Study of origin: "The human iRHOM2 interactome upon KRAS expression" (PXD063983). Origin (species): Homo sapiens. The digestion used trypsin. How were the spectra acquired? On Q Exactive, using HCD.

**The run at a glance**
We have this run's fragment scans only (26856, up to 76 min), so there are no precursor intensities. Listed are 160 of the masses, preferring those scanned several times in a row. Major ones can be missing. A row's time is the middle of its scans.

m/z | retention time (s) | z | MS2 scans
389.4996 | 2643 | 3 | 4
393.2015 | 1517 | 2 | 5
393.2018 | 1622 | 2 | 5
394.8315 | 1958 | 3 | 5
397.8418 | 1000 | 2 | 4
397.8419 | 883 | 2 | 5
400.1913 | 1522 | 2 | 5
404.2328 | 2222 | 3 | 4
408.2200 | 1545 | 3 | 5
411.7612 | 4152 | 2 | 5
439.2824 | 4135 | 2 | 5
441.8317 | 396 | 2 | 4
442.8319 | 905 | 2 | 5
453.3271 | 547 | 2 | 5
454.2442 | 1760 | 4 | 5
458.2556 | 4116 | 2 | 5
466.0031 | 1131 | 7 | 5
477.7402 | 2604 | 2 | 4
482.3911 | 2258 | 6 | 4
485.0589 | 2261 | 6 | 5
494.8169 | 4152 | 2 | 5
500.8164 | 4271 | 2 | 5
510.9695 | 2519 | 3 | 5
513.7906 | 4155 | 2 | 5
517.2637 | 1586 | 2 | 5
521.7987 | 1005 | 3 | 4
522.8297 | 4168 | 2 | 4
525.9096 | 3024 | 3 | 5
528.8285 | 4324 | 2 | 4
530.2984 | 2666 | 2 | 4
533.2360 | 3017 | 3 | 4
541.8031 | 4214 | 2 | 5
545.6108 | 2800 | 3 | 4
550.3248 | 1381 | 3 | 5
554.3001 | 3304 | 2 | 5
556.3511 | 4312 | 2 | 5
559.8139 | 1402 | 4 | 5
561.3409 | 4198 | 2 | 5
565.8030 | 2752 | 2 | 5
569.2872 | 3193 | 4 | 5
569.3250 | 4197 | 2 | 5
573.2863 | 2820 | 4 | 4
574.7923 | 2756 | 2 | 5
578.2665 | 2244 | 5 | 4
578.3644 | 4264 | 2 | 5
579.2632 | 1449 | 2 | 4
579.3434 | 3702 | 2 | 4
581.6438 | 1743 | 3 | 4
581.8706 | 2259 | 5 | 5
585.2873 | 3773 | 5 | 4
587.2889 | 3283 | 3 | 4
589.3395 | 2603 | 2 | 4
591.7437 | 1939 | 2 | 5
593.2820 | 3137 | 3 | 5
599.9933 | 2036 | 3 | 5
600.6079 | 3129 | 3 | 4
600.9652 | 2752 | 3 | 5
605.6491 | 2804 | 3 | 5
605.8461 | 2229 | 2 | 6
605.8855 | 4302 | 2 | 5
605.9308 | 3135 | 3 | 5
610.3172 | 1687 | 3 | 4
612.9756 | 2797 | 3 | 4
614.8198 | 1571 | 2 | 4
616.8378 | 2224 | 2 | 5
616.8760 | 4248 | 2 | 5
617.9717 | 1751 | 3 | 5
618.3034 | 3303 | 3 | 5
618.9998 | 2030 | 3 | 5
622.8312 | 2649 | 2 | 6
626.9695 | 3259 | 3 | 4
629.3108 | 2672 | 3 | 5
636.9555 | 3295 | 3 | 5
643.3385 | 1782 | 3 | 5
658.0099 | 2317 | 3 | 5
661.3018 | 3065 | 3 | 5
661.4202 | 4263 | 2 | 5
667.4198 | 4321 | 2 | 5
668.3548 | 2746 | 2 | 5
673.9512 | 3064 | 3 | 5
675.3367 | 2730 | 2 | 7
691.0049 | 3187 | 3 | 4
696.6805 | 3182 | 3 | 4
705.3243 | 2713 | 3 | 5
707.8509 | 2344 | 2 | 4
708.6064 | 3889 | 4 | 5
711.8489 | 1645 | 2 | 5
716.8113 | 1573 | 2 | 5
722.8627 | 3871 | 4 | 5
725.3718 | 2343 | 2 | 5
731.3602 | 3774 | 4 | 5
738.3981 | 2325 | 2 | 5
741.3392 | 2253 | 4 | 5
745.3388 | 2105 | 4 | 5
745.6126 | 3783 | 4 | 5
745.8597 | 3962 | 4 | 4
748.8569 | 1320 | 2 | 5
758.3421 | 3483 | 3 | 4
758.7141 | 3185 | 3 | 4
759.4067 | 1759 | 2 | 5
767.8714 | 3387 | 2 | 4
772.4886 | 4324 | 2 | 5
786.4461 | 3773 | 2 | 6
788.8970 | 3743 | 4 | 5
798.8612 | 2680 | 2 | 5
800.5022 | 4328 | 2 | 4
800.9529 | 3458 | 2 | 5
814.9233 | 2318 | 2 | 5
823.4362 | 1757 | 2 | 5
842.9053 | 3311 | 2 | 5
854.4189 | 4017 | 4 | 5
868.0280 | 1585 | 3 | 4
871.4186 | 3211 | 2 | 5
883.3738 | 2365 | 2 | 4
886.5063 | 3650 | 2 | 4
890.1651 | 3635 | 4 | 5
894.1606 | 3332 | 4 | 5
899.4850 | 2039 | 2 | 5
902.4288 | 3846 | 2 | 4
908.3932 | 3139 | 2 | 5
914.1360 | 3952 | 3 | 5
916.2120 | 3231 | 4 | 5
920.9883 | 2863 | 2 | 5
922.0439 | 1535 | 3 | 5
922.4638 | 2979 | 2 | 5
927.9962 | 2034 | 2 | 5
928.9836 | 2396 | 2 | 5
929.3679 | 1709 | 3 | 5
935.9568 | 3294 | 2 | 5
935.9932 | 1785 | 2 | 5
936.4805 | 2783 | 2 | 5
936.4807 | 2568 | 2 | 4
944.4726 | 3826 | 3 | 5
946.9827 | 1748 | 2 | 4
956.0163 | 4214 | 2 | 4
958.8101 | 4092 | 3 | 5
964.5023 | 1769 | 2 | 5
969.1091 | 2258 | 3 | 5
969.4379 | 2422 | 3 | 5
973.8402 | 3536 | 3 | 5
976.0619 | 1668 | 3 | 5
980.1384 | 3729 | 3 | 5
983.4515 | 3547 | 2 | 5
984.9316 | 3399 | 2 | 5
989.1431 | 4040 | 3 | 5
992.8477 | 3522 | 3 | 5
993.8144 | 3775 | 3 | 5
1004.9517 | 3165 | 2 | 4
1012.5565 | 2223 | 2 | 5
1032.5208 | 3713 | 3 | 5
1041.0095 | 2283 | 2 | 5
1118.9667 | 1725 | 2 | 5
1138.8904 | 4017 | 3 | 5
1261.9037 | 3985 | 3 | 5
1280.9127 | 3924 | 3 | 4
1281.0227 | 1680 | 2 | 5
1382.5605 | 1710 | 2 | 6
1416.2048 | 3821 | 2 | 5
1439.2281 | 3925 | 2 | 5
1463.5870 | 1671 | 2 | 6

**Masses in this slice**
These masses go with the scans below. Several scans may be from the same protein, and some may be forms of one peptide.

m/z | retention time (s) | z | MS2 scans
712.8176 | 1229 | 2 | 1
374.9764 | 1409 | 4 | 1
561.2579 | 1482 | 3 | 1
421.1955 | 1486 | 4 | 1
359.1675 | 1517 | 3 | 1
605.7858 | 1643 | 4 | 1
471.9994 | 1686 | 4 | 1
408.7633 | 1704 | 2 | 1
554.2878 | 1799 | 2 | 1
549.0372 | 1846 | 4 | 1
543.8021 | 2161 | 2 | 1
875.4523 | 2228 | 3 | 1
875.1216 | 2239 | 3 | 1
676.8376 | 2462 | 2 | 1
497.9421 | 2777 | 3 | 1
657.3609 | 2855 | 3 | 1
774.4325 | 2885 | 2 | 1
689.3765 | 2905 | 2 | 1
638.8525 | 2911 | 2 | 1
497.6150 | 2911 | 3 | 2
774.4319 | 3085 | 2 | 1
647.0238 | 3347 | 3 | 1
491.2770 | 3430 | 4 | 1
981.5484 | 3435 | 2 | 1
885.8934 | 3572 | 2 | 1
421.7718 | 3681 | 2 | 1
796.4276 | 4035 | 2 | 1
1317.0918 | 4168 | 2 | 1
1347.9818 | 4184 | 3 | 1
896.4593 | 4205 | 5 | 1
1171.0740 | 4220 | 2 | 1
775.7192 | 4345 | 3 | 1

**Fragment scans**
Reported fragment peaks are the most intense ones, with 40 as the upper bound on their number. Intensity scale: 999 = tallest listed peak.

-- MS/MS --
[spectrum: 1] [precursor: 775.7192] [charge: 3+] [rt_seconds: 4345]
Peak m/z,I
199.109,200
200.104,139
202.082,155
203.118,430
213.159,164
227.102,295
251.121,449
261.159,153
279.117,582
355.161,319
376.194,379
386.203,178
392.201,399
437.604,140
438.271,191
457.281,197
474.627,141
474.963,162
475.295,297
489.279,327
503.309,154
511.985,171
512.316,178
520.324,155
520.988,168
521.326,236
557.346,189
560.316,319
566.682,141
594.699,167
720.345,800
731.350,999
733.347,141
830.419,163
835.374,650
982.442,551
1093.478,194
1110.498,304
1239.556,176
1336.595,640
Suggested sequence: FMLVLASNLPEQFDC(+57.02)AINSR 0.99
Source protein: ATPase family AAA domain-containing protein 3B (ATAD3B, Q5T9A4)
Peaks accounted for: 720.345 is y6; 835.374 is y7; 1336.595 is y11; 279.117 is b2; 982.442 is y8; 251.121 is a2; 392.201 is b3; 376.194 is y3; 489.279 is y4; 560.316 is y5; 355.161 is PEQ internal; 1110.498 is y9; 227.102 is PE internal; 199.109 is PE-CO internal; 457.281 is MLVL internal; 1093.478 is y9-NH3; 386.203 is LASN internal; 213.159 is LV internal; 202.082 is SN internal

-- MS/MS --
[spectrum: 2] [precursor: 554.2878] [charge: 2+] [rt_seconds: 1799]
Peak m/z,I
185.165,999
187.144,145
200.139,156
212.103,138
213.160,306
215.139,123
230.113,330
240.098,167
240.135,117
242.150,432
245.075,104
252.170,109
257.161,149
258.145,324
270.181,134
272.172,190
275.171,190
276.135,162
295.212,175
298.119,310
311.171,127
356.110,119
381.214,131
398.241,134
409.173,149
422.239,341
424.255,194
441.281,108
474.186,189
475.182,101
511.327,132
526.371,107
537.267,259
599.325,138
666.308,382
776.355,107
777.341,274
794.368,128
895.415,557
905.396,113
Suggested sequence: VLTQEDFQK 0.99
Source protein: Protein SDA1 homolog (SDAD1, Q9NVU7)
Peaks accounted for: 185.165 is a2; 895.415 is y7; 666.308 is y5; 422.239 is y3; 230.113 is TQ internal; 258.145 is y2-NH3; 213.160 is b2; 777.341 is y6-NH3; 537.267 is y4; 424.255 is b4-H2O; 275.171 is y2; 474.186 is TQED internal; 276.135 is FQ internal; 257.161 is y2-H2O; 187.144 is LT-CO internal; 212.103 is TQ-H2O internal; 794.368 is y6; 215.139 is LT internal; 776.355 is y6-H2O; 245.075 is ED internal

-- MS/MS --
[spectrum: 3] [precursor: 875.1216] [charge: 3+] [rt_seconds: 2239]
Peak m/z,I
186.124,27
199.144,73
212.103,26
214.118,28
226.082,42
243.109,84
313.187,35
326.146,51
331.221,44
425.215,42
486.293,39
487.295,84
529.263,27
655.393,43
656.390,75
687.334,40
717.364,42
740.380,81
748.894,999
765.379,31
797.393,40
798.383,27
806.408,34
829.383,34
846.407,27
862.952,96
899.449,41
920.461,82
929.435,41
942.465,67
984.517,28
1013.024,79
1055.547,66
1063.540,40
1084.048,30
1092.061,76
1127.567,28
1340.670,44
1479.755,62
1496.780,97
Suggested sequence: VVNQGTGKDLDPNNVIIEQEERR 0.99
Source protein: Zinc finger CCHC domain-containing protein 17 (ZCCHC17, Q9NP64)
Peaks accounted for: 748.894 is y12(2+); 1496.780 is y12; 862.952 is y14(2+); 243.109 is NQ internal; 920.461 is y15(2+); 740.380 is y12-NH3(2+); 1013.024 is y17(2+); 1092.061 is y19(2+); 199.144 is b2; 942.465 is y7-NH3; 1055.547 is y8-NH3; 1479.755 is y12-NH3; 326.146 is PNN internal; 331.221 is y2; 717.364 is y5; 425.215 is PNNV internal; 899.449 is b9; 797.393 is y13-H2O(2+); 1063.540 is y18(2+); 313.187 is b3; 806.408 is y13(2+); 829.383 is y6-NH3; 1127.567 is b11; 214.118 is VN internal; 984.517 is y16(2+); 186.124 is GK internal; 846.407 is y6; 212.103 is PN internal

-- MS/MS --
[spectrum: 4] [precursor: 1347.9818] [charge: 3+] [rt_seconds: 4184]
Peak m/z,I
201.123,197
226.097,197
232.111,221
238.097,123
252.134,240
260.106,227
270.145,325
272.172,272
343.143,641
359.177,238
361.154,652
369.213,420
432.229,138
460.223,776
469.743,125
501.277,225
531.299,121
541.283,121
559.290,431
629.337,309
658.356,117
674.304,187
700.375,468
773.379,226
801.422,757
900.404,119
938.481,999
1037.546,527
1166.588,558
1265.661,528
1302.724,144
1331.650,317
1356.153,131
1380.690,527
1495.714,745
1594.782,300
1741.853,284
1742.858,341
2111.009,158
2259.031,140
Suggested sequence: unknown

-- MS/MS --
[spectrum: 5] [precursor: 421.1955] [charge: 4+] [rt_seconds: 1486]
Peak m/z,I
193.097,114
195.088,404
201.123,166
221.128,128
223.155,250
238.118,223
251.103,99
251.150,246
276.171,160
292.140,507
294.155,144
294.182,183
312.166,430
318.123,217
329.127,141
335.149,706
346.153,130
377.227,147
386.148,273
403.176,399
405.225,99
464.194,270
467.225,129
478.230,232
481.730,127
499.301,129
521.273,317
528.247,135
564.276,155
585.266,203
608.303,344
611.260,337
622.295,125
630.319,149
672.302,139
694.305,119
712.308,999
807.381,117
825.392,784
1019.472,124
Suggested sequence: (+57.02)-KC(+57.02)GYPGHLTFEC(+57.02)R 0.75; alternatively K(+57.02)C(+57.02)GYPGHLTFEC(+57.02)R 0.15
The site of the modification is ambiguous.
Source protein: Protein SREK1IP1 (SREK1IP1, Q8N9Q2)
Peaks accounted for (best match): 712.308 is y5; 825.392 is y6; 335.149 is y2; 292.140 is PGH internal; 195.088 is GH internal; 403.176 is b3; 611.260 is y4; 386.148 is b3-NH3; 464.194 is y3; 223.155 is HL-CO internal; 251.150 is HL internal; 318.123 is y2-NH3; 329.127 is b2-NH3; 346.153 is b2; 481.730 is y7(2+); 1019.472 is y8; 807.381 is y6-H2O; 405.225 is PGHL internal

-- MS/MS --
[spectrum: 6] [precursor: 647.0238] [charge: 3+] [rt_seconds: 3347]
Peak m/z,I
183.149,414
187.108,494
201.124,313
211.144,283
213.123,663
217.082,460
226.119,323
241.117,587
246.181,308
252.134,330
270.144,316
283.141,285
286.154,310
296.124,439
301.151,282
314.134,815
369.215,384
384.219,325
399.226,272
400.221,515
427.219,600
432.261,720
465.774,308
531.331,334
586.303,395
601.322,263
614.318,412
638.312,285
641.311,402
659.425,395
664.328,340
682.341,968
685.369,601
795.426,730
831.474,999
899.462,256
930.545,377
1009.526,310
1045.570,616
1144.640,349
Suggested sequence: (+26.02)-VDKPSEIVDVGDKVWVK 0.90
Source protein: Zinc finger CCHC domain-containing protein 17 (ZCCHC17, Q9NP64)
Peaks accounted for: 831.474 is y7; 682.341 is b6; 314.134 is PSE internal; 795.426 is b7; 432.261 is y3; 213.123 is a2; 1045.570 is y9; 685.369 is y12-NH3(2+); 427.219 is PSEI internal; 241.117 is b2; 400.221 is VGDK internal; 217.082 is SE internal; 296.124 is PSE-H2O internal; 641.311 is PSEIVD internal; 659.425 is y5; 369.215 is b3; 930.545 is y8; 1144.640 is y10; 664.328 is b6-H2O; 531.331 is y4; 286.154 is VW internal; 1009.526 is b9; 465.774 is y8(2+); 246.181 is y2; 301.151 is GDK internal

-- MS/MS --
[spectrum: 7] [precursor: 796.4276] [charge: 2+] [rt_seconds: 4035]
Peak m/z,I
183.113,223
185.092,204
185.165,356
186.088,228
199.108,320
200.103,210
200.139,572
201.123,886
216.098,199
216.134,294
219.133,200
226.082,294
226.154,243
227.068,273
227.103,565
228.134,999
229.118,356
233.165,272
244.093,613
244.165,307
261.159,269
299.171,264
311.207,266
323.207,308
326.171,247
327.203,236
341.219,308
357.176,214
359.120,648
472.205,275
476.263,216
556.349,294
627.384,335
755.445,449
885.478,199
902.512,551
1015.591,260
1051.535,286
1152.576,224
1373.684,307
Suggested sequence: SKLNLAQFLNEDLS 0.90
Source protein: Condensin complex subunit 3 (NCAPG, Q9BPX3)
Peaks accounted for: 201.123 is y2-H2O; 359.120 is NED internal; 902.512 is b8; 755.445 is b7; 627.384 is b6; 199.108 is b2-NH3; 341.219 is LNL internal; 1373.684 is b12; 216.134 is b2; 556.349 is b5; 472.205 is LNED internal; 311.207 is b3-H2O; 299.171 is NLA internal; 1015.591 is b9; 357.176 is LNE internal; 219.133 is y2; 885.478 is b8-NH3

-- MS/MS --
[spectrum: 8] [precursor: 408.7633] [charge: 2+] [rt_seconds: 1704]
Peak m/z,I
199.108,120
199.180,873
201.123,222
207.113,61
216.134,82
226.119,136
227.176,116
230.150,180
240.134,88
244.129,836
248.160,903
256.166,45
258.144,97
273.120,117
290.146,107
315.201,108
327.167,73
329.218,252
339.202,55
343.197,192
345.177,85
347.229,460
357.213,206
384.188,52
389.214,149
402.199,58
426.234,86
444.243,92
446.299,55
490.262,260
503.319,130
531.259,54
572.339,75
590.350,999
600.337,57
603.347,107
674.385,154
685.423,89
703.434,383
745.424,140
Suggested sequence: ILSGVVTK 0.99
Source protein: Small ribosomal subunit protein uS17 (RPS11, P62280)
Peaks accounted for: 590.350 is y6; 248.160 is y2; 199.180 is a2; 244.129 is SGV internal; 347.229 is y3; 703.434 is y7; 329.218 is y3-H2O; 201.123 is LS internal; 357.213 is LSGV internal; 343.197 is SGVV internal; 230.150 is y2-H2O; 226.119 is SGV-H2O internal; 503.319 is y5; 227.176 is b2; 258.144 is LSG internal; 685.423 is y7-H2O; 240.134 is LSG-H2O internal; 572.339 is y6-H2O; 446.299 is y4; 256.166 is GVV internal

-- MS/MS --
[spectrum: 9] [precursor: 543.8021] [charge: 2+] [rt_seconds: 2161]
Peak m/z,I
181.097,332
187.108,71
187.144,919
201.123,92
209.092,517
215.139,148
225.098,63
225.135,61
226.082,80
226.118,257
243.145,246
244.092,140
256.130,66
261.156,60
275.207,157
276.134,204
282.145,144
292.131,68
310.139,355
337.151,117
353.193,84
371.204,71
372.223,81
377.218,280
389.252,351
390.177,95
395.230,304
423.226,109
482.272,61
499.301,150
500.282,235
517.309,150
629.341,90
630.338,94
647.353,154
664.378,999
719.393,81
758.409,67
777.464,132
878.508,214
Suggested sequence: (-17.03)-QPTIFQNKK 0.99
Source protein: Small ribosomal subunit protein uS17 (RPS11, P62280)
Peaks accounted for: 664.378 is y5; 187.144 is TI-CO internal; 209.092 is b2; 310.139 is b3; 389.252 is y3; 181.097 is a2; 395.230 is a4; 243.145 is NK internal; 500.282 is y4-NH3; 878.508 is y7; 276.134 is FQ internal; 275.207 is y2; 647.353 is y5-NH3; 499.301 is y4-H2O; 517.309 is y4; 215.139 is TI internal; 282.145 is a3; 777.464 is y6; 423.226 is b4; 390.177 is FQN internal; 372.223 is y3-NH3; 371.204 is QNK internal; 292.131 is b3-H2O

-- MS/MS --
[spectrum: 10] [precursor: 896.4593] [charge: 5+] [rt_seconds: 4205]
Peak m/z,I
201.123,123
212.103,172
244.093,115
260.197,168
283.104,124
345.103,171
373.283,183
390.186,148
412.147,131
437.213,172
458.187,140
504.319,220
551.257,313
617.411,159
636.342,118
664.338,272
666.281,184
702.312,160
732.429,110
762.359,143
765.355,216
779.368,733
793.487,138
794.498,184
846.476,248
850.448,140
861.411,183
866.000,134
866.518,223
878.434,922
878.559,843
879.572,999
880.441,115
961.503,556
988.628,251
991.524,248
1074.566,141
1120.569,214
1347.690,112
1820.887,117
Suggested sequence: no reliable match

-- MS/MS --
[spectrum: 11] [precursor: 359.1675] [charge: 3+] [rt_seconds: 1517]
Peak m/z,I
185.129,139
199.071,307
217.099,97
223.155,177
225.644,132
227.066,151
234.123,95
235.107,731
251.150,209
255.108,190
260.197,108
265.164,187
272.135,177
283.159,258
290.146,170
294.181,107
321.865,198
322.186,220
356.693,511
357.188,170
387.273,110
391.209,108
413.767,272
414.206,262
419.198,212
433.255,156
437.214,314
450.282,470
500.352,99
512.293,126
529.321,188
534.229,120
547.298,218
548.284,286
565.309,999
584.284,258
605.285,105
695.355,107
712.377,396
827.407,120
Suggested sequence: M(+15.99)TDFDRFK 0.99
Source protein: Large ribosomal subunit protein eL14 (RPL14, P50914)
Peaks accounted for: 565.309 is y4; 356.693 is y5(2+); 450.282 is y3; 712.377 is y5; 548.284 is y4-NH3; 414.206 is y6(2+); 283.159 is y4(2+); 547.298 is y4-H2O; 272.135 is DR internal; 433.255 is y3-NH3; 225.644 is y3(2+); 827.407 is y6; 534.229 is DFDR internal; 294.181 is y2; 695.355 is y5-NH3

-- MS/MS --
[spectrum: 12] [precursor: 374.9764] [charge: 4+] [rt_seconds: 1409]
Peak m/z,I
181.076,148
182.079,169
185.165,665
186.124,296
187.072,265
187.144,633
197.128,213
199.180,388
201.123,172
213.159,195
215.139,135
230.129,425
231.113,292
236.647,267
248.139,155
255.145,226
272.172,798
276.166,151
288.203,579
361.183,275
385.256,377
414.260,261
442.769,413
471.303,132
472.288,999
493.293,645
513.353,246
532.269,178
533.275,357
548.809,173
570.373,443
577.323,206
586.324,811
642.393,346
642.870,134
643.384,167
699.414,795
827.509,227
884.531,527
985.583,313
Suggested sequence: VLLGETGKEK(+57.02)LPR 0.45; alternatively VLLGETGK(+57.02)EKLPR 0.25; alternatively VLLGETGKE(+57.02)KLPR 0.05; alternatively something unlisted 0.25
The site of the modification is ambiguous.
Source protein: Small ribosomal subunit protein uS17 (RPS11, P62280), if the peptide is right
Peaks accounted for (best match): 586.324 is y10(2+); 272.172 is y2; 699.414 is y5; 185.165 is a2; 493.293 is y8(2+); 884.531 is y7; 570.373 is y4; 442.769 is y7(2+); 385.256 is y3; 985.583 is y8; 186.124 is GK internal; 187.072 is GE internal; 414.260 is y6(2+); 827.509 is y6; 255.145 is y2-NH3; 577.323 is y10-H2O(2+); 213.159 is b2; 548.809 is y9-H2O(2+); 642.870 is y11(2+)

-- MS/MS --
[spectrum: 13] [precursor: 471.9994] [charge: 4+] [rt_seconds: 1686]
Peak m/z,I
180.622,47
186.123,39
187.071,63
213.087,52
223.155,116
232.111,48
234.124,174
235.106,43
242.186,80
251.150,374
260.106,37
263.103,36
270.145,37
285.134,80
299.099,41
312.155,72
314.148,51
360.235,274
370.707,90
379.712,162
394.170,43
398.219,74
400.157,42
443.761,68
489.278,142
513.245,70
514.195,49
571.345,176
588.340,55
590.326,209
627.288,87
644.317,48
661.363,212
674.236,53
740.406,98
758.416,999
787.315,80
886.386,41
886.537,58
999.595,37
Suggested sequence: LHFDNC(+57.02)VLKPATEGKR 0.99
Source protein: ATPase family AAA domain-containing protein 3B (ATAD3B, Q5T9A4)
Peaks accounted for: 758.416 is y7; 251.150 is b2; 360.235 is y3; 661.363 is y6; 590.326 is y5; 379.712 is y7(2+); 489.278 is y4; 223.155 is a2; 740.406 is y7-H2O; 370.707 is y7-H2O(2+); 627.288 is b5; 787.315 is b6; 285.134 is HF internal; 242.186 is LK internal; 398.219 is b3; 513.245 is b4; 443.761 is y8(2+); 187.071 is EG internal; 314.148 is b5(2+); 232.111 is C(+57.02)V-CO internal; 180.622 is y3(2+); 235.106 is FD-CO internal; 886.386 is b7; 186.123 is GK internal; 260.106 is C(+57.02)V internal; 999.595 is y9; 270.145 is PAT internal; 263.103 is FD internal

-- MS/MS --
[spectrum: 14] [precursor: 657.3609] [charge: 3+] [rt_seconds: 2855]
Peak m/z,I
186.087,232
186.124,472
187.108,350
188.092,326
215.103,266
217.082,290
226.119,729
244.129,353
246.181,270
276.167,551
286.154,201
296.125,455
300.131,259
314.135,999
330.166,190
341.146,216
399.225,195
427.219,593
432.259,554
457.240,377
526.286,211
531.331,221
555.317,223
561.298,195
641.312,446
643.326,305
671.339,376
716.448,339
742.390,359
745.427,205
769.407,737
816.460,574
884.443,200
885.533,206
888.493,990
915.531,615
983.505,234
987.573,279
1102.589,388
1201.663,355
Relative to scan 6, this peptide measures about 31.01 Da heavier. Shared peaks include scan 6's y2, y3 and y4.
Suggested sequence: VDKPSEIVDVGDK(+57.02)VWVK 0.90
Source protein: Zinc finger CCHC domain-containing protein 17 (ZCCHC17, Q9NP64)
Peaks accounted for: 314.135 is PSE internal; 888.493 is y7; 769.407 is b7; 427.219 is PSEI internal; 432.259 is y3; 296.125 is PSE-H2O internal; 641.312 is PSEIVD internal; 1102.589 is y9; 457.240 is VGDK(+57.02) internal; 1201.663 is y10; 187.108 is a2; 716.448 is y5; 987.573 is y8; 246.181 is y2; 215.103 is b2; 983.505 is b9; 531.331 is y4; 526.286 is PSEIV internal; 561.298 is b11-H2O(2+); 330.166 is SEI internal

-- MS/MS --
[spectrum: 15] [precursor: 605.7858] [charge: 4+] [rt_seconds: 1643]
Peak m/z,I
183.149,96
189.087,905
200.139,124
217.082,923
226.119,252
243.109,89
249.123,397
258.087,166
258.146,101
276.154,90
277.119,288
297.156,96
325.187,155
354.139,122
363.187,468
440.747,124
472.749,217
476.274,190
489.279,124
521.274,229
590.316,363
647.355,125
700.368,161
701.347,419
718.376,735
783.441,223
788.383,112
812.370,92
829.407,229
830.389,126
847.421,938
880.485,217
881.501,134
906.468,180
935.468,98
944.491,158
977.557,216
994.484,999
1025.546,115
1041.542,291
Suggested sequence: no reliable match

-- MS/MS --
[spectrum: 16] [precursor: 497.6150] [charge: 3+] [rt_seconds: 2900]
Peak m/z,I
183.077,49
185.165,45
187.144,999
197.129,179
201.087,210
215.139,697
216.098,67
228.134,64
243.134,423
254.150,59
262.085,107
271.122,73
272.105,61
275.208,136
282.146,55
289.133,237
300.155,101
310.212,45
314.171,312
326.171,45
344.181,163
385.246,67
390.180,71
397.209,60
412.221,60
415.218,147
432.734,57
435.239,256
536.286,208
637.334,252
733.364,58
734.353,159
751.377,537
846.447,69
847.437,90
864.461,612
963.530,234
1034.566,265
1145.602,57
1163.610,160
Suggested sequence: ITLEAVLNTTC(+57.02)KK 0.99
Source protein: Zinc finger CCHC domain-containing protein 17 (ZCCHC17, Q9NP64)
Peaks accounted for: 187.144 is a2; 215.139 is b2; 864.461 is y7; 751.377 is y6; 243.134 is LE internal; 314.171 is LEA internal; 1034.566 is y9; 435.239 is y3; 637.334 is y5; 289.133 is C(+57.02)K internal; 963.530 is y8; 201.087 is EA internal; 536.286 is y4; 197.129 is b2-H2O; 344.181 is TLE internal; 1163.610 is y10; 734.353 is y6-NH3; 415.218 is TLEA internal; 275.208 is y2; 262.085 is TC(+57.02) internal; 300.155 is EAV internal; 847.437 is y7-NH3; 390.180 is TC(+57.02)K internal; 846.447 is y7-H2O; 216.098 is NT internal; 228.134 is LN internal; 733.364 is y6-H2O; 1145.602 is y10-H2O; 432.734 is y7(2+); 282.146 is EAV-H2O internal; 183.077 is EA-H2O internal; 326.171 is TLE-H2O internal; 310.212 is b3-H2O

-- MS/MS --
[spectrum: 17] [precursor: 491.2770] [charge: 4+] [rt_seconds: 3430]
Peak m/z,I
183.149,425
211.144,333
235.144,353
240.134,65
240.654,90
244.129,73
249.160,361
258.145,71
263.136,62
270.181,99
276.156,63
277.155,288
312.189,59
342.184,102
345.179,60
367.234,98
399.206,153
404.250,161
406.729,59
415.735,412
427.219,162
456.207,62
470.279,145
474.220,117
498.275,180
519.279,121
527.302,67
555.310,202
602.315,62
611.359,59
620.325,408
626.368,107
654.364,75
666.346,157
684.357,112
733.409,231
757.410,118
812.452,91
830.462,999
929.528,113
Suggested sequence: MKPLMGVIYVPLTDKEK 0.99
Source protein: Protein-L-isoaspartate(D-aspartate) O-methyltransferase (PCMT1, P22061)
Peaks accounted for: 830.462 is y7; 183.149 is PL-CO internal; 415.735 is y7(2+); 620.325 is y5; 249.160 is IY-CO internal; 211.144 is PL internal; 277.155 is IY internal; 733.409 is y6; 555.310 is PLTDK internal; 498.275 is y13(3+); 427.219 is PLTD internal; 404.250 is y3; 399.206 is PLMG internal; 470.279 is b4; 519.279 is y4; 757.410 is b7; 474.220 is TDKE internal; 929.528 is y8; 684.357 is PLTDKE internal; 342.184 is PLM internal; 270.181 is GVI internal; 812.452 is y7-H2O; 244.129 is DK internal; 258.145 is y2-H2O; 276.156 is y2; 602.315 is y5-H2O; 345.179 is TDK internal; 406.729 is y7-H2O(2+); 611.359 is PLMGVI internal

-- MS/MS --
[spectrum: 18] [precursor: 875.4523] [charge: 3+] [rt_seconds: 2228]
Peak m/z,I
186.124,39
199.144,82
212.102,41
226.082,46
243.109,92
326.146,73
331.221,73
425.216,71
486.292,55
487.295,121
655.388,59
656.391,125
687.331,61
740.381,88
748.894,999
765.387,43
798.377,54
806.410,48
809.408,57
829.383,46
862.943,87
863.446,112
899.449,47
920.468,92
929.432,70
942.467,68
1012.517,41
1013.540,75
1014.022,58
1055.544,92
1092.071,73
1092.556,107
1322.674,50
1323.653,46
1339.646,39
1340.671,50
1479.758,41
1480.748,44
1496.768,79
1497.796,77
Suggested sequence: VVNQGTGKDLDPNNVIIEQEERR at M+1 0.50; alternatively VVN(+0.98)QGTGKDLDPNNVIIEQEERR 0.20; alternatively VVNQ(+0.98)GTGKDLDPNNVIIEQEERR 0.15; alternatively something unlisted 0.15
Source protein: Zinc finger CCHC domain-containing protein 17 (ZCCHC17, Q9NP64)
Peaks accounted for (best match): 748.894 is y12(2+); 863.446 is y14(2+)+i; 243.109 is NQ internal; 920.468 is y15(2+); 1055.544 is y8-NH3; 740.381 is y12-NH3(2+); 862.943 is y14(2+); 199.144 is b2; 1496.768 is y12; 326.146 is PNN internal; 1092.071 is y19(2+); 331.221 is y2; 425.216 is PNNV internal; 942.467 is y7-NH3; 806.410 is y13(2+); 899.449 is b9; 829.383 is y6-NH3; 1480.748 is y12-NH3+i; 212.102 is PN internal; 1479.758 is y12-NH3; 186.124 is GK internal

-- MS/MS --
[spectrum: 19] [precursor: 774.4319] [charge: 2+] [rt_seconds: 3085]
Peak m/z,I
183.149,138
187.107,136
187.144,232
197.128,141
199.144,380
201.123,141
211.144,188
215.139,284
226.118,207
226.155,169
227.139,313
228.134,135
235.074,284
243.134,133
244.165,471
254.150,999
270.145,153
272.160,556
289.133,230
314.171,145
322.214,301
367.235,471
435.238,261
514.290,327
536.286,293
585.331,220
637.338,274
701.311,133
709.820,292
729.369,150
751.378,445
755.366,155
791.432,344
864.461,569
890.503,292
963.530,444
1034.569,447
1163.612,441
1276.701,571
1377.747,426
Against scan 16, the neutral mass is about 57.03 Da heavier. Shared peaks include scan 16's y3, y4, y5, y6, y7, y8, y9 and y10. Moved by the same mass: scan 16's b2 to 272.160.
Suggested sequence: (+57.02)-ITLEAVLNTTC(+57.02)KK 0.85; alternatively something unlisted 0.15
Source protein: Zinc finger CCHC domain-containing protein 17 (ZCCHC17, Q9NP64)
Peaks accounted for: 254.150 is b2-H2O; 1276.701 is y11; 864.461 is y7; 272.160 is b2; 367.235 is b3-H2O; 244.165 is a2; 1034.569 is y9; 751.378 is y6; 963.530 is y8; 1163.612 is y10; 1377.747 is y12; 514.290 is b4; 536.286 is y4; 215.139 is TL internal; 637.338 is y5; 435.238 is y3; 187.144 is TL-CO internal; 289.133 is C(+57.02)K internal; 585.331 is b5; 314.171 is LEA internal; 197.128 is TL-H2O internal; 228.134 is LN internal; 243.134 is LE internal

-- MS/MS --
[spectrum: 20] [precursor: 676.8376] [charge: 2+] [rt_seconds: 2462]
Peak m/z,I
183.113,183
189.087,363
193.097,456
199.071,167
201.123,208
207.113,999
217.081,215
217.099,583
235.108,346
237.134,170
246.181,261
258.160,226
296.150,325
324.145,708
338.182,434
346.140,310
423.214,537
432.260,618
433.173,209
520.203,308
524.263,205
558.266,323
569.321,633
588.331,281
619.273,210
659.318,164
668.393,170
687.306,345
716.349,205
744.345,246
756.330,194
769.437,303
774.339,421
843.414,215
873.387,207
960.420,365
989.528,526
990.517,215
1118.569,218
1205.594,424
Suggested sequence: no reliable match

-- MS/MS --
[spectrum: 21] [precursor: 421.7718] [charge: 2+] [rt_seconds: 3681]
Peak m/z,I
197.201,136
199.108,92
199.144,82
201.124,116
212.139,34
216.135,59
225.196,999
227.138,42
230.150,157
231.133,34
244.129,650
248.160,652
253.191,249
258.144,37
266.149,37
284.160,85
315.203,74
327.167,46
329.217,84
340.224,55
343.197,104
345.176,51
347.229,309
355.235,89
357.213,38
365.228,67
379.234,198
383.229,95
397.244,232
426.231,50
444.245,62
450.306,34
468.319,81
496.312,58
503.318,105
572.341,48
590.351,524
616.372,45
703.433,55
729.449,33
Compared with scan 8, the neutral mass is about 26.02 Da heavier. Shared peaks include that scan's y2, y3, y5, y6 and y7. Shifted by that mass: scan 8's b2 to 253.191.
Suggested sequence: (+26.02)-ILSGVVTK 0.90
Source protein: Small ribosomal subunit protein uS17 (RPS11, P62280)
Peaks accounted for: 225.196 is a2; 248.160 is y2; 244.129 is SGV internal; 590.351 is y6; 347.229 is y3; 253.191 is b2; 397.244 is b4; 379.234 is b4-H2O; 230.150 is y2-H2O; 201.124 is LS internal; 503.318 is y5; 343.197 is SGVV internal; 329.217 is y3-H2O; 199.144 is VV internal; 468.319 is a5; 496.312 is b5; 340.224 is b3; 703.433 is y7; 572.341 is y6-H2O; 357.213 is LSGV internal; 258.144 is LSG internal; 231.133 is y2-NH3

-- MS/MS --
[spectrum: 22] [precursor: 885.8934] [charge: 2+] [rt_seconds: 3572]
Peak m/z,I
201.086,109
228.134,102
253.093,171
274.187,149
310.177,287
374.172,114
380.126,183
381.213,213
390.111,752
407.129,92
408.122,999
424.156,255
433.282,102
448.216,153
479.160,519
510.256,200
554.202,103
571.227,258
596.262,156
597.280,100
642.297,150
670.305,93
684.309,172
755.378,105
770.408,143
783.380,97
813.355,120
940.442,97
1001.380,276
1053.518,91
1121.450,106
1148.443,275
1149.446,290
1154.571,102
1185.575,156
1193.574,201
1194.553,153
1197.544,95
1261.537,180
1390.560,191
Suggested sequence: C(+39.99)TYAVGNHDFIEAYK 0.70; alternatively something unlisted 0.30
Source protein: PCI domain-containing protein 2 (PCID2, Q5JVF3), if the peptide is right
Peaks accounted for: 408.122 is b3; 390.111 is b3-H2O; 479.160 is b4; 1149.446 is b10+i; 310.177 is y2; 1001.380 is b9; 1148.443 is b10; 424.156 is GNHD internal; 381.213 is y3; 1193.574 is y10; 510.256 is y4; 1390.560 is b12; 380.126 is a3; 1261.537 is b11; 253.093 is HD internal; 770.408 is y6; 201.086 is EA internal; 228.134 is AVG internal; 597.280 is y10(2+)

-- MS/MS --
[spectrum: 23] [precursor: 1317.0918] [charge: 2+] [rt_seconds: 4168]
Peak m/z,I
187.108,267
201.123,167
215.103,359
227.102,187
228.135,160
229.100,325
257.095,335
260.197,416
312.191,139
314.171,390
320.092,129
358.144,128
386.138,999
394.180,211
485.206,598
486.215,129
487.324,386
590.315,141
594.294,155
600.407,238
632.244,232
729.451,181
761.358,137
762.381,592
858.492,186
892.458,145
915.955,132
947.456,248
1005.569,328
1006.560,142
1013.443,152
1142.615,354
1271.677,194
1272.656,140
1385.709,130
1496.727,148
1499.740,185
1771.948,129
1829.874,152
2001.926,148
Suggested sequence: C(+39.99)IEVM(+15.99)GDGC(+57.02)LNNEHFEELGGILK 0.75; alternatively something unlisted 0.25
Source protein: Importin-5 (IPO5, O00410), if the peptide is right
Peaks accounted for: 386.138 is b3; 485.206 is b4; 260.197 is y2; 487.324 is y5; 1142.615 is y10; 257.095 is b2; 1005.569 is y9; 229.100 is a2; 600.407 is y6; 632.244 is b5; 1271.677 is y11; 858.492 is y8; 1499.740 is y13; 729.451 is y7; 228.135 is LN internal; 1829.874 is y16; 2001.926 is y18; 1385.709 is y12; 320.092 is M(+15.99)GD internal; 358.144 is a3

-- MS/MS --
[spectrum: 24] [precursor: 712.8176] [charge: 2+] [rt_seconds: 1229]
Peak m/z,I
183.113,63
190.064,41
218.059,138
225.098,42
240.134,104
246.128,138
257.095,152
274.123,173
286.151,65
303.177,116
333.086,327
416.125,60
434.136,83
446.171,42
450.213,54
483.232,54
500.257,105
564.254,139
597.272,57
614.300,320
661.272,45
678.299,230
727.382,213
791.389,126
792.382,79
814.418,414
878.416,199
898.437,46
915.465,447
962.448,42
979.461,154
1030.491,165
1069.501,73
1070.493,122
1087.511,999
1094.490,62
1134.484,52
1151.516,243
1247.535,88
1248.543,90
Suggested sequence: LC(+57.02)GDTSLNNM(+15.99)QR 0.99
Source protein: Importin-5 (IPO5, O00410)
Peaks accounted for: 1087.511 is y10-CH4SO; 915.465 is y8-CH4SO; 814.418 is y7-CH4SO; 333.086 is C(+57.02)GD internal; 614.300 is y5-CH4SO; 1151.516 is y10; 678.299 is y5; 727.382 is y6-CH4SO; 878.416 is y7; 274.123 is b2; 1030.491 is y9-CH4SO; 979.461 is y8; 564.254 is y4; 246.128 is a2; 791.389 is y6; 303.177 is y2; 500.257 is y4-CH4SO; 434.136 is C(+57.02)GDT internal; 286.151 is y2-NH3; 1094.490 is y9; 450.213 is y3; 1134.484 is y10-NH3; 661.272 is y5-NH3; 446.171 is b4; 962.448 is y8-NH3

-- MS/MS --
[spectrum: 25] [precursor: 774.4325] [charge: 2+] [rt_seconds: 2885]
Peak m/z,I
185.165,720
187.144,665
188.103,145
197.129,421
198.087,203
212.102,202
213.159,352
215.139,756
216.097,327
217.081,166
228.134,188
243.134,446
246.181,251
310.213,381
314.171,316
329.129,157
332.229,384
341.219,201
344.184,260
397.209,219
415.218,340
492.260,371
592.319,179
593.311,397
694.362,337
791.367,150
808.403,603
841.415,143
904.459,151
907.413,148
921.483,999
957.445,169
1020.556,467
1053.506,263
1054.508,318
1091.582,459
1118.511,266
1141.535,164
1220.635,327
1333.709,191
Against scan 16, this peptide measures about 57.03 Da heavier. Recurring here: scan 16's b2. Shifted by that mass: scan 16's y2 to 332.229, y3 to 492.260, y4 to 593.311, y5 to 694.362, y6 to 808.403.
Suggested sequence: ITLEAVLNTTC(+57.02)K(+57.02)K 0.70; alternatively something unlisted 0.30
Source protein: Zinc finger CCHC domain-containing protein 17 (ZCCHC17, Q9NP64), if the peptide is right
Peaks accounted for: 921.483 is y7; 215.139 is b2; 185.165 is VL-CO internal; 187.144 is a2; 808.403 is y6; 1020.556 is y8; 1091.582 is y9; 243.134 is LE internal; 197.129 is b2-H2O; 593.311 is y4; 332.229 is y2; 310.213 is b3-H2O; 492.260 is y3; 213.159 is VL internal; 415.218 is TLEA internal; 694.362 is y5; 216.097 is NT internal; 1220.635 is y10; 314.171 is LEA internal; 344.184 is TLE internal; 198.087 is NT-H2O internal; 1333.709 is y11; 228.134 is LN internal; 904.459 is y7-NH3; 791.367 is y6-NH3; 188.103 is NT-CO internal

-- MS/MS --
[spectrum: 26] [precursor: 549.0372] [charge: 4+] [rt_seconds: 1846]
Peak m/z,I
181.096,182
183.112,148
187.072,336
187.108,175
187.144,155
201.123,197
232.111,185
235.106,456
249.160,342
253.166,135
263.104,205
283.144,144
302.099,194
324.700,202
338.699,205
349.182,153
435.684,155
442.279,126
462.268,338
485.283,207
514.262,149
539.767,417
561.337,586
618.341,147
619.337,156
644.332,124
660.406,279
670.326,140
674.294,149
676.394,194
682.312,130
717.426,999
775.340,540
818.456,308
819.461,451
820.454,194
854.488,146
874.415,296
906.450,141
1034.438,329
Suggested sequence: TALRPHATDDFNHGVVLSSR 0.90
Source protein: Neuralized-like protein 4 (NEURL4, Q96JN8)
Peaks accounted for: 717.426 is y7; 561.337 is y5; 539.767 is b10(2+); 462.268 is y4; 660.406 is y6; 338.699 is b6(2+); 676.394 is b6; 349.182 is y3; 854.488 is y8; 670.326 is b12(2+); 442.279 is b4
Probably mixed in: GEDFYC(+57.02)VTC(+57.02)HETK, charge 3, m/z 549.23; its peaks: 187.072 is b2; 302.099 is b3; 514.262 is y4; 674.294 is y5; 775.340 is y6; 874.415 is y7; 1034.438 is y8

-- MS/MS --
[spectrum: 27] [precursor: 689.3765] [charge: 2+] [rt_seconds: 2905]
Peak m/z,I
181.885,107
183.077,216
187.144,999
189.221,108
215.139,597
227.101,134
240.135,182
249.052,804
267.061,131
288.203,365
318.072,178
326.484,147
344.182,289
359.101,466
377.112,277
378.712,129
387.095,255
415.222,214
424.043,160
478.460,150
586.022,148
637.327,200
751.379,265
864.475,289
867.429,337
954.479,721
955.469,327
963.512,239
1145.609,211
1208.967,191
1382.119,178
Compared with scan 16, the neutral mass is about 113.08 Da lighter. Shared peaks include scan 16's y5, y6, y7 and y8.
Suggested sequence: TLEAVLNTTC(+57.02)KK 0.99
Source protein: Zinc finger CCHC domain-containing protein 17 (ZCCHC17, Q9NP64)
Peaks accounted for: 187.144 is a2; 215.139 is b2; 344.182 is b3; 864.475 is y7; 751.379 is y6; 963.512 is y8; 415.222 is b4; 1145.609 is y10-H2O; 637.327 is y5

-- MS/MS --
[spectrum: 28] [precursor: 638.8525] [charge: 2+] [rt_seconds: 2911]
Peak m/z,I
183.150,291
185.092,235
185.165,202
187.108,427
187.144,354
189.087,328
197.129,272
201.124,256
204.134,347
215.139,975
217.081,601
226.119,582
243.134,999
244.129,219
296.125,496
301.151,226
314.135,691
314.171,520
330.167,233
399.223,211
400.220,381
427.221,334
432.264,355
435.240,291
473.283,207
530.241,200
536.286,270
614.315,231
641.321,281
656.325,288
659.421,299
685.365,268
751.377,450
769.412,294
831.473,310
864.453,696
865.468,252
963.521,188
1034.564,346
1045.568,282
Relative to scan 27, this peptide measures about 101.05 Da lighter. The peaks in common include that scan's y6 and y8. Shifted by that mass: scan 27's b3 to 243.134 (b2 here), b4 to 314.171 (b3 here), y5 to 536.286 (y4 here).
Suggested sequence: LEAVLNTTC(+57.02)KK 0.99
Source protein: Zinc finger CCHC domain-containing protein 17 (ZCCHC17, Q9NP64)
Peaks accounted for: 243.134 is b2; 215.139 is a2; 864.453 is y7; 314.171 is b3; 751.377 is y6; 1034.564 is y9; 435.240 is y3; 536.286 is y4; 963.521 is y8

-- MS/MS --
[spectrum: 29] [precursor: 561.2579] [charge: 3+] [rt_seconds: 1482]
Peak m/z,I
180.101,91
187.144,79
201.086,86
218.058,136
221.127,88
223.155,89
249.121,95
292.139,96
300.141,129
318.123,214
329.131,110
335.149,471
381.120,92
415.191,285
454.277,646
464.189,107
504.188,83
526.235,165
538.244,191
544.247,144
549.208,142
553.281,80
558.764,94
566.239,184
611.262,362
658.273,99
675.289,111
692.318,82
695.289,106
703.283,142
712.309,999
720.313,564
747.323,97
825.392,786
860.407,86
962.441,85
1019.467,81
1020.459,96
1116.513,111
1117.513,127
Suggested sequence: (+57.02)-KC(+57.02)GYPGHLTFEC(+57.02)R 0.50; alternatively K(+57.02)C(+57.02)GYPGHLTFEC(+57.02)R 0.25; alternatively something unlisted 0.25
The site of the modification is ambiguous.
Source protein: Protein SREK1IP1 (SREK1IP1, Q8N9Q2), if the peptide is right
Peaks accounted for (best match): 712.309 is y5; 825.392 is y6; 720.313 is b6; 335.149 is y2; 611.262 is y4; 318.123 is y2-NH3; 538.244 is a4; 566.239 is b4; 703.283 is b6-NH3; 549.208 is b4-NH3; 218.058 is C(+57.02)G internal; 1117.513 is y9+i; 1116.513 is y9; 329.131 is b2-NH3; 464.189 is y3; 695.289 is y5-NH3; 292.139 is PGH internal; 249.121 is TF internal; 558.764 is y9(2+); 381.120 is C(+57.02)GY internal; 221.127 is TF-CO internal; 962.441 is y7; 692.318 is a6; 1019.467 is y8

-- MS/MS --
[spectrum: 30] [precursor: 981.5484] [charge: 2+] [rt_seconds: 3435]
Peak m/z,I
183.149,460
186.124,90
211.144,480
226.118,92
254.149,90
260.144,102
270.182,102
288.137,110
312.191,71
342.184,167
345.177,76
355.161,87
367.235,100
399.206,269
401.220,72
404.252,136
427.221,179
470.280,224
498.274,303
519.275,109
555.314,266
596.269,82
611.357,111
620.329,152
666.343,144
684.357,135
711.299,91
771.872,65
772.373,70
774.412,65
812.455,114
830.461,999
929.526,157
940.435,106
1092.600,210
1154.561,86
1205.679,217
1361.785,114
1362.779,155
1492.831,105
The same neutral mass as scan 17, in a different charge state and at about the same time. Recurring here: scan 17's b4, y3, y4, y5, y7 and y8.
Suggested sequence: MKPLMGVIYVPLTDKEK 0.99
Source protein: Protein-L-isoaspartate(D-aspartate) O-methyltransferase (PCMT1, P22061)
Peaks accounted for: 830.461 is y7; 498.274 is PLMGV internal; 399.206 is PLMG internal; 555.314 is PLTDK internal; 470.280 is b4; 1205.679 is y10; 1092.600 is y9; 427.221 is PLTD internal; 342.184 is PLM internal; 929.526 is y8; 1362.779 is y12+i; 620.329 is y5; 404.252 is y3; 684.357 is PLTDKE internal; 812.455 is y7-H2O; 1361.785 is y12; 611.357 is PLMGVI internal; 288.137 is MGV internal; 519.275 is y4; 1492.831 is y13; 270.182 is GVI internal; 260.144 is b2; 345.177 is TDK internal; 401.220 is LMGV internal; 312.191 is PLT internal

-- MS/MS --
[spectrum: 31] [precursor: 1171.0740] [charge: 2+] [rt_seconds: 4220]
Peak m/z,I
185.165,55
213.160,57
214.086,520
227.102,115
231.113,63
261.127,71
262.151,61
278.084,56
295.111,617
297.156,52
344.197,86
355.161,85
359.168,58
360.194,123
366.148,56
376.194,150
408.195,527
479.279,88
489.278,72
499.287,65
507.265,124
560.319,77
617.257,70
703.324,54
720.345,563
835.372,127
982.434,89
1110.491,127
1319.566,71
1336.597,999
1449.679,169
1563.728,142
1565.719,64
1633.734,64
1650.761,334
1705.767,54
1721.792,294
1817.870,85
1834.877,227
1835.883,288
Compared with scan 1, the neutral mass is about 16.00 Da heavier. Recurring here: scan 1's y3, y4, y5, y6, y7, y8, y9 and y11. Moved by the same mass: that scan's b2 to 295.111, b3 to 408.195.
Suggested sequence: FM(+15.99)LVLASNLPEQFDC(+57.02)AINSR 0.99
Source protein: ATPase family AAA domain-containing protein 3B (ATAD3B, Q5T9A4)
Peaks accounted for: 1336.597 is y11; 295.111 is b2; 720.345 is y6; 408.195 is b3; 1650.761 is y14; 1721.792 is y15; 1835.883 is y16+i; 1834.877 is y16; 1449.679 is y12; 376.194 is y3; 1563.728 is y13; 835.372 is y7; 1110.491 is y9; 507.265 is b4; 360.194 is M(+15.99)LV internal; 227.102 is PE internal; 982.434 is y8; 344.197 is b3-CH4SO; 355.161 is PEQ internal; 560.319 is y5; 489.278 is y4; 1319.566 is y11-NH3; 261.127 is M(+15.99)L internal; 617.257 is PEQFD internal; 1633.734 is y14-NH3; 231.113 is b2-CH4SO; 262.151 is y2; 359.168 is y3-NH3; 213.160 is LV internal; 185.165 is LV-CO internal; 703.324 is y6-NH3

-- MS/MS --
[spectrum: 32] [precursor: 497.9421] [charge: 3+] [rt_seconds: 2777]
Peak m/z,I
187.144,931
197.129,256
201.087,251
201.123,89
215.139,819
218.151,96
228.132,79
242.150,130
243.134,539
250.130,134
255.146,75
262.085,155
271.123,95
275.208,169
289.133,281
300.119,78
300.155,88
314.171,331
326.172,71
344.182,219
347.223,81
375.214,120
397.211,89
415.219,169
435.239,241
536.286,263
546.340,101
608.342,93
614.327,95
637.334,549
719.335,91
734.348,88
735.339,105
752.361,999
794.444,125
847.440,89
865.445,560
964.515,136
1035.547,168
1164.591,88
Against scan 16, the neutral mass is about 0.98 Da heavier. Shared peaks include scan 16's b2, y2, y3, y4 and y5. Shifted by that mass: that scan's y6 to 752.361, y7 to 865.445, y8 to 964.515, y9 to 1035.547, y10 to 1164.591.
Suggested sequence: ITLEAVLN(+0.98)TTC(+57.02)KK 0.99
Source protein: Zinc finger CCHC domain-containing protein 17 (ZCCHC17, Q9NP64)
Peaks accounted for: 752.361 is y6; 187.144 is a2; 215.139 is b2; 865.445 is y7; 637.334 is y5; 243.134 is LE internal; 314.171 is LEA internal; 289.133 is C(+57.02)K internal; 536.286 is y4; 197.129 is b2-H2O; 201.087 is EA internal; 435.239 is y3; 344.182 is TLE internal; 275.208 is y2; 415.219 is TLEA internal; 1035.547 is y9; 262.085 is TC(+57.02) internal; 964.515 is y8; 735.339 is y6-NH3; 847.440 is y7-H2O; 1164.591 is y10; 300.155 is EAV internal; 734.348 is y6-H2O; 326.172 is TLE-H2O internal

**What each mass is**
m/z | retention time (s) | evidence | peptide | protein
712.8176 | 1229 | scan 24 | LC(+57.02)GDTSLNNM(+15.99)QR | IPO5
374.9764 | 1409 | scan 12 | VLLGETGKEK(+57.02)LPR (only a guess) | RPS11, if the peptide is right
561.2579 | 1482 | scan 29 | (+57.02)-KC(+57.02)GYPGHLTFEC(+57.02)R (uncertain) | SREK1IP1, if the peptide is right
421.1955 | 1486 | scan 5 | (+57.02)-KC(+57.02)GYPGHLTFEC(+57.02)R (site uncertain) | SREK1IP1
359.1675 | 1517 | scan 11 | M(+15.99)TDFDRFK | RPL14
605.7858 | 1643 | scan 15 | unassigned | -
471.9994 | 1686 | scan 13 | LHFDNC(+57.02)VLKPATEGKR | ATAD3B
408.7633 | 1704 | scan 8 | ILSGVVTK | RPS11
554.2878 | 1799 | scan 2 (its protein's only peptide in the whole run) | VLTQEDFQK | SDAD1 (rests on one peptide)
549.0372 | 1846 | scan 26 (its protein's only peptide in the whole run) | TALRPHATDDFNHGVVLSSR | NEURL4 (rests on one peptide)
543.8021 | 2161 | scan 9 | (-17.03)-QPTIFQNKK | RPS11
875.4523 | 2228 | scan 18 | VVNQGTGKDLDPNNVIIEQEERR at M+1 (modification uncertain) | ZCCHC17
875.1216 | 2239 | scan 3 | VVNQGTGKDLDPNNVIIEQEERR | ZCCHC17
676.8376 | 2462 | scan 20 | unassigned | -
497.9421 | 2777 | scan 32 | ITLEAVLN(+0.98)TTC(+57.02)KK | ZCCHC17
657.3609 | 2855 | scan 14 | VDKPSEIVDVGDK(+57.02)VWVK | ZCCHC17
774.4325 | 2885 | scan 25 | ITLEAVLNTTC(+57.02)K(+57.02)K (uncertain) | ZCCHC17, if the peptide is right
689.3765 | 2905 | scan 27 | TLEAVLNTTC(+57.02)KK | ZCCHC17
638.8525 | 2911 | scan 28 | LEAVLNTTC(+57.02)KK | ZCCHC17
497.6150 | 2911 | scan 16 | ITLEAVLNTTC(+57.02)KK | ZCCHC17
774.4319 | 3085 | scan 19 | (+57.02)-ITLEAVLNTTC(+57.02)KK | ZCCHC17
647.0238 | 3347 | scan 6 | (+26.02)-VDKPSEIVDVGDKVWVK | ZCCHC17
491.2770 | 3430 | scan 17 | MKPLMGVIYVPLTDKEK | PCMT1
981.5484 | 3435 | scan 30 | MKPLMGVIYVPLTDKEK | PCMT1
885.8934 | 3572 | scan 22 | C(+39.99)TYAVGNHDFIEAYK (uncertain) | PCID2, if the peptide is right
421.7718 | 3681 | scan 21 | (+26.02)-ILSGVVTK | RPS11
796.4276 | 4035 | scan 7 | SKLNLAQFLNEDLS | NCAPG
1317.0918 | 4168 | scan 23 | C(+39.99)IEVM(+15.99)GDGC(+57.02)LNNEHFEELGGILK (uncertain) | IPO5, if the peptide is right
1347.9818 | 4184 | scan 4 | unassigned | -
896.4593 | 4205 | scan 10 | unassigned | -
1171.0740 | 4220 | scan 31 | FM(+15.99)LVLASNLPEQFDC(+57.02)AINSR | ATAD3B
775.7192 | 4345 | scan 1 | FMLVLASNLPEQFDC(+57.02)AINSR | ATAD3B

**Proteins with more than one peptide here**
- Scans 1, 13 and 31: 2 peptides of ATPase family AAA domain-containing protein 3B (ATAD3B, Q5T9A4). These scans cover residues 447-466 and 487-502 of its 648 residues.
- Scans 3, 6, 14, 16, 18, 19, 27, 28 and 32: 5 peptides of Zinc finger CCHC domain-containing protein 17 (ZCCHC17, Q9NP64). These scans cover residues 54-70, 89-111 and 123-135 of its 241 residues. Scan 25 may belong here too.
- Scans 8, 9 and 21: 2 peptides of Small ribosomal subunit protein uS17 (RPS11, P62280). These scans cover residues 13-21 and 72-79 of its 158 residues. Scan 12 may belong here too.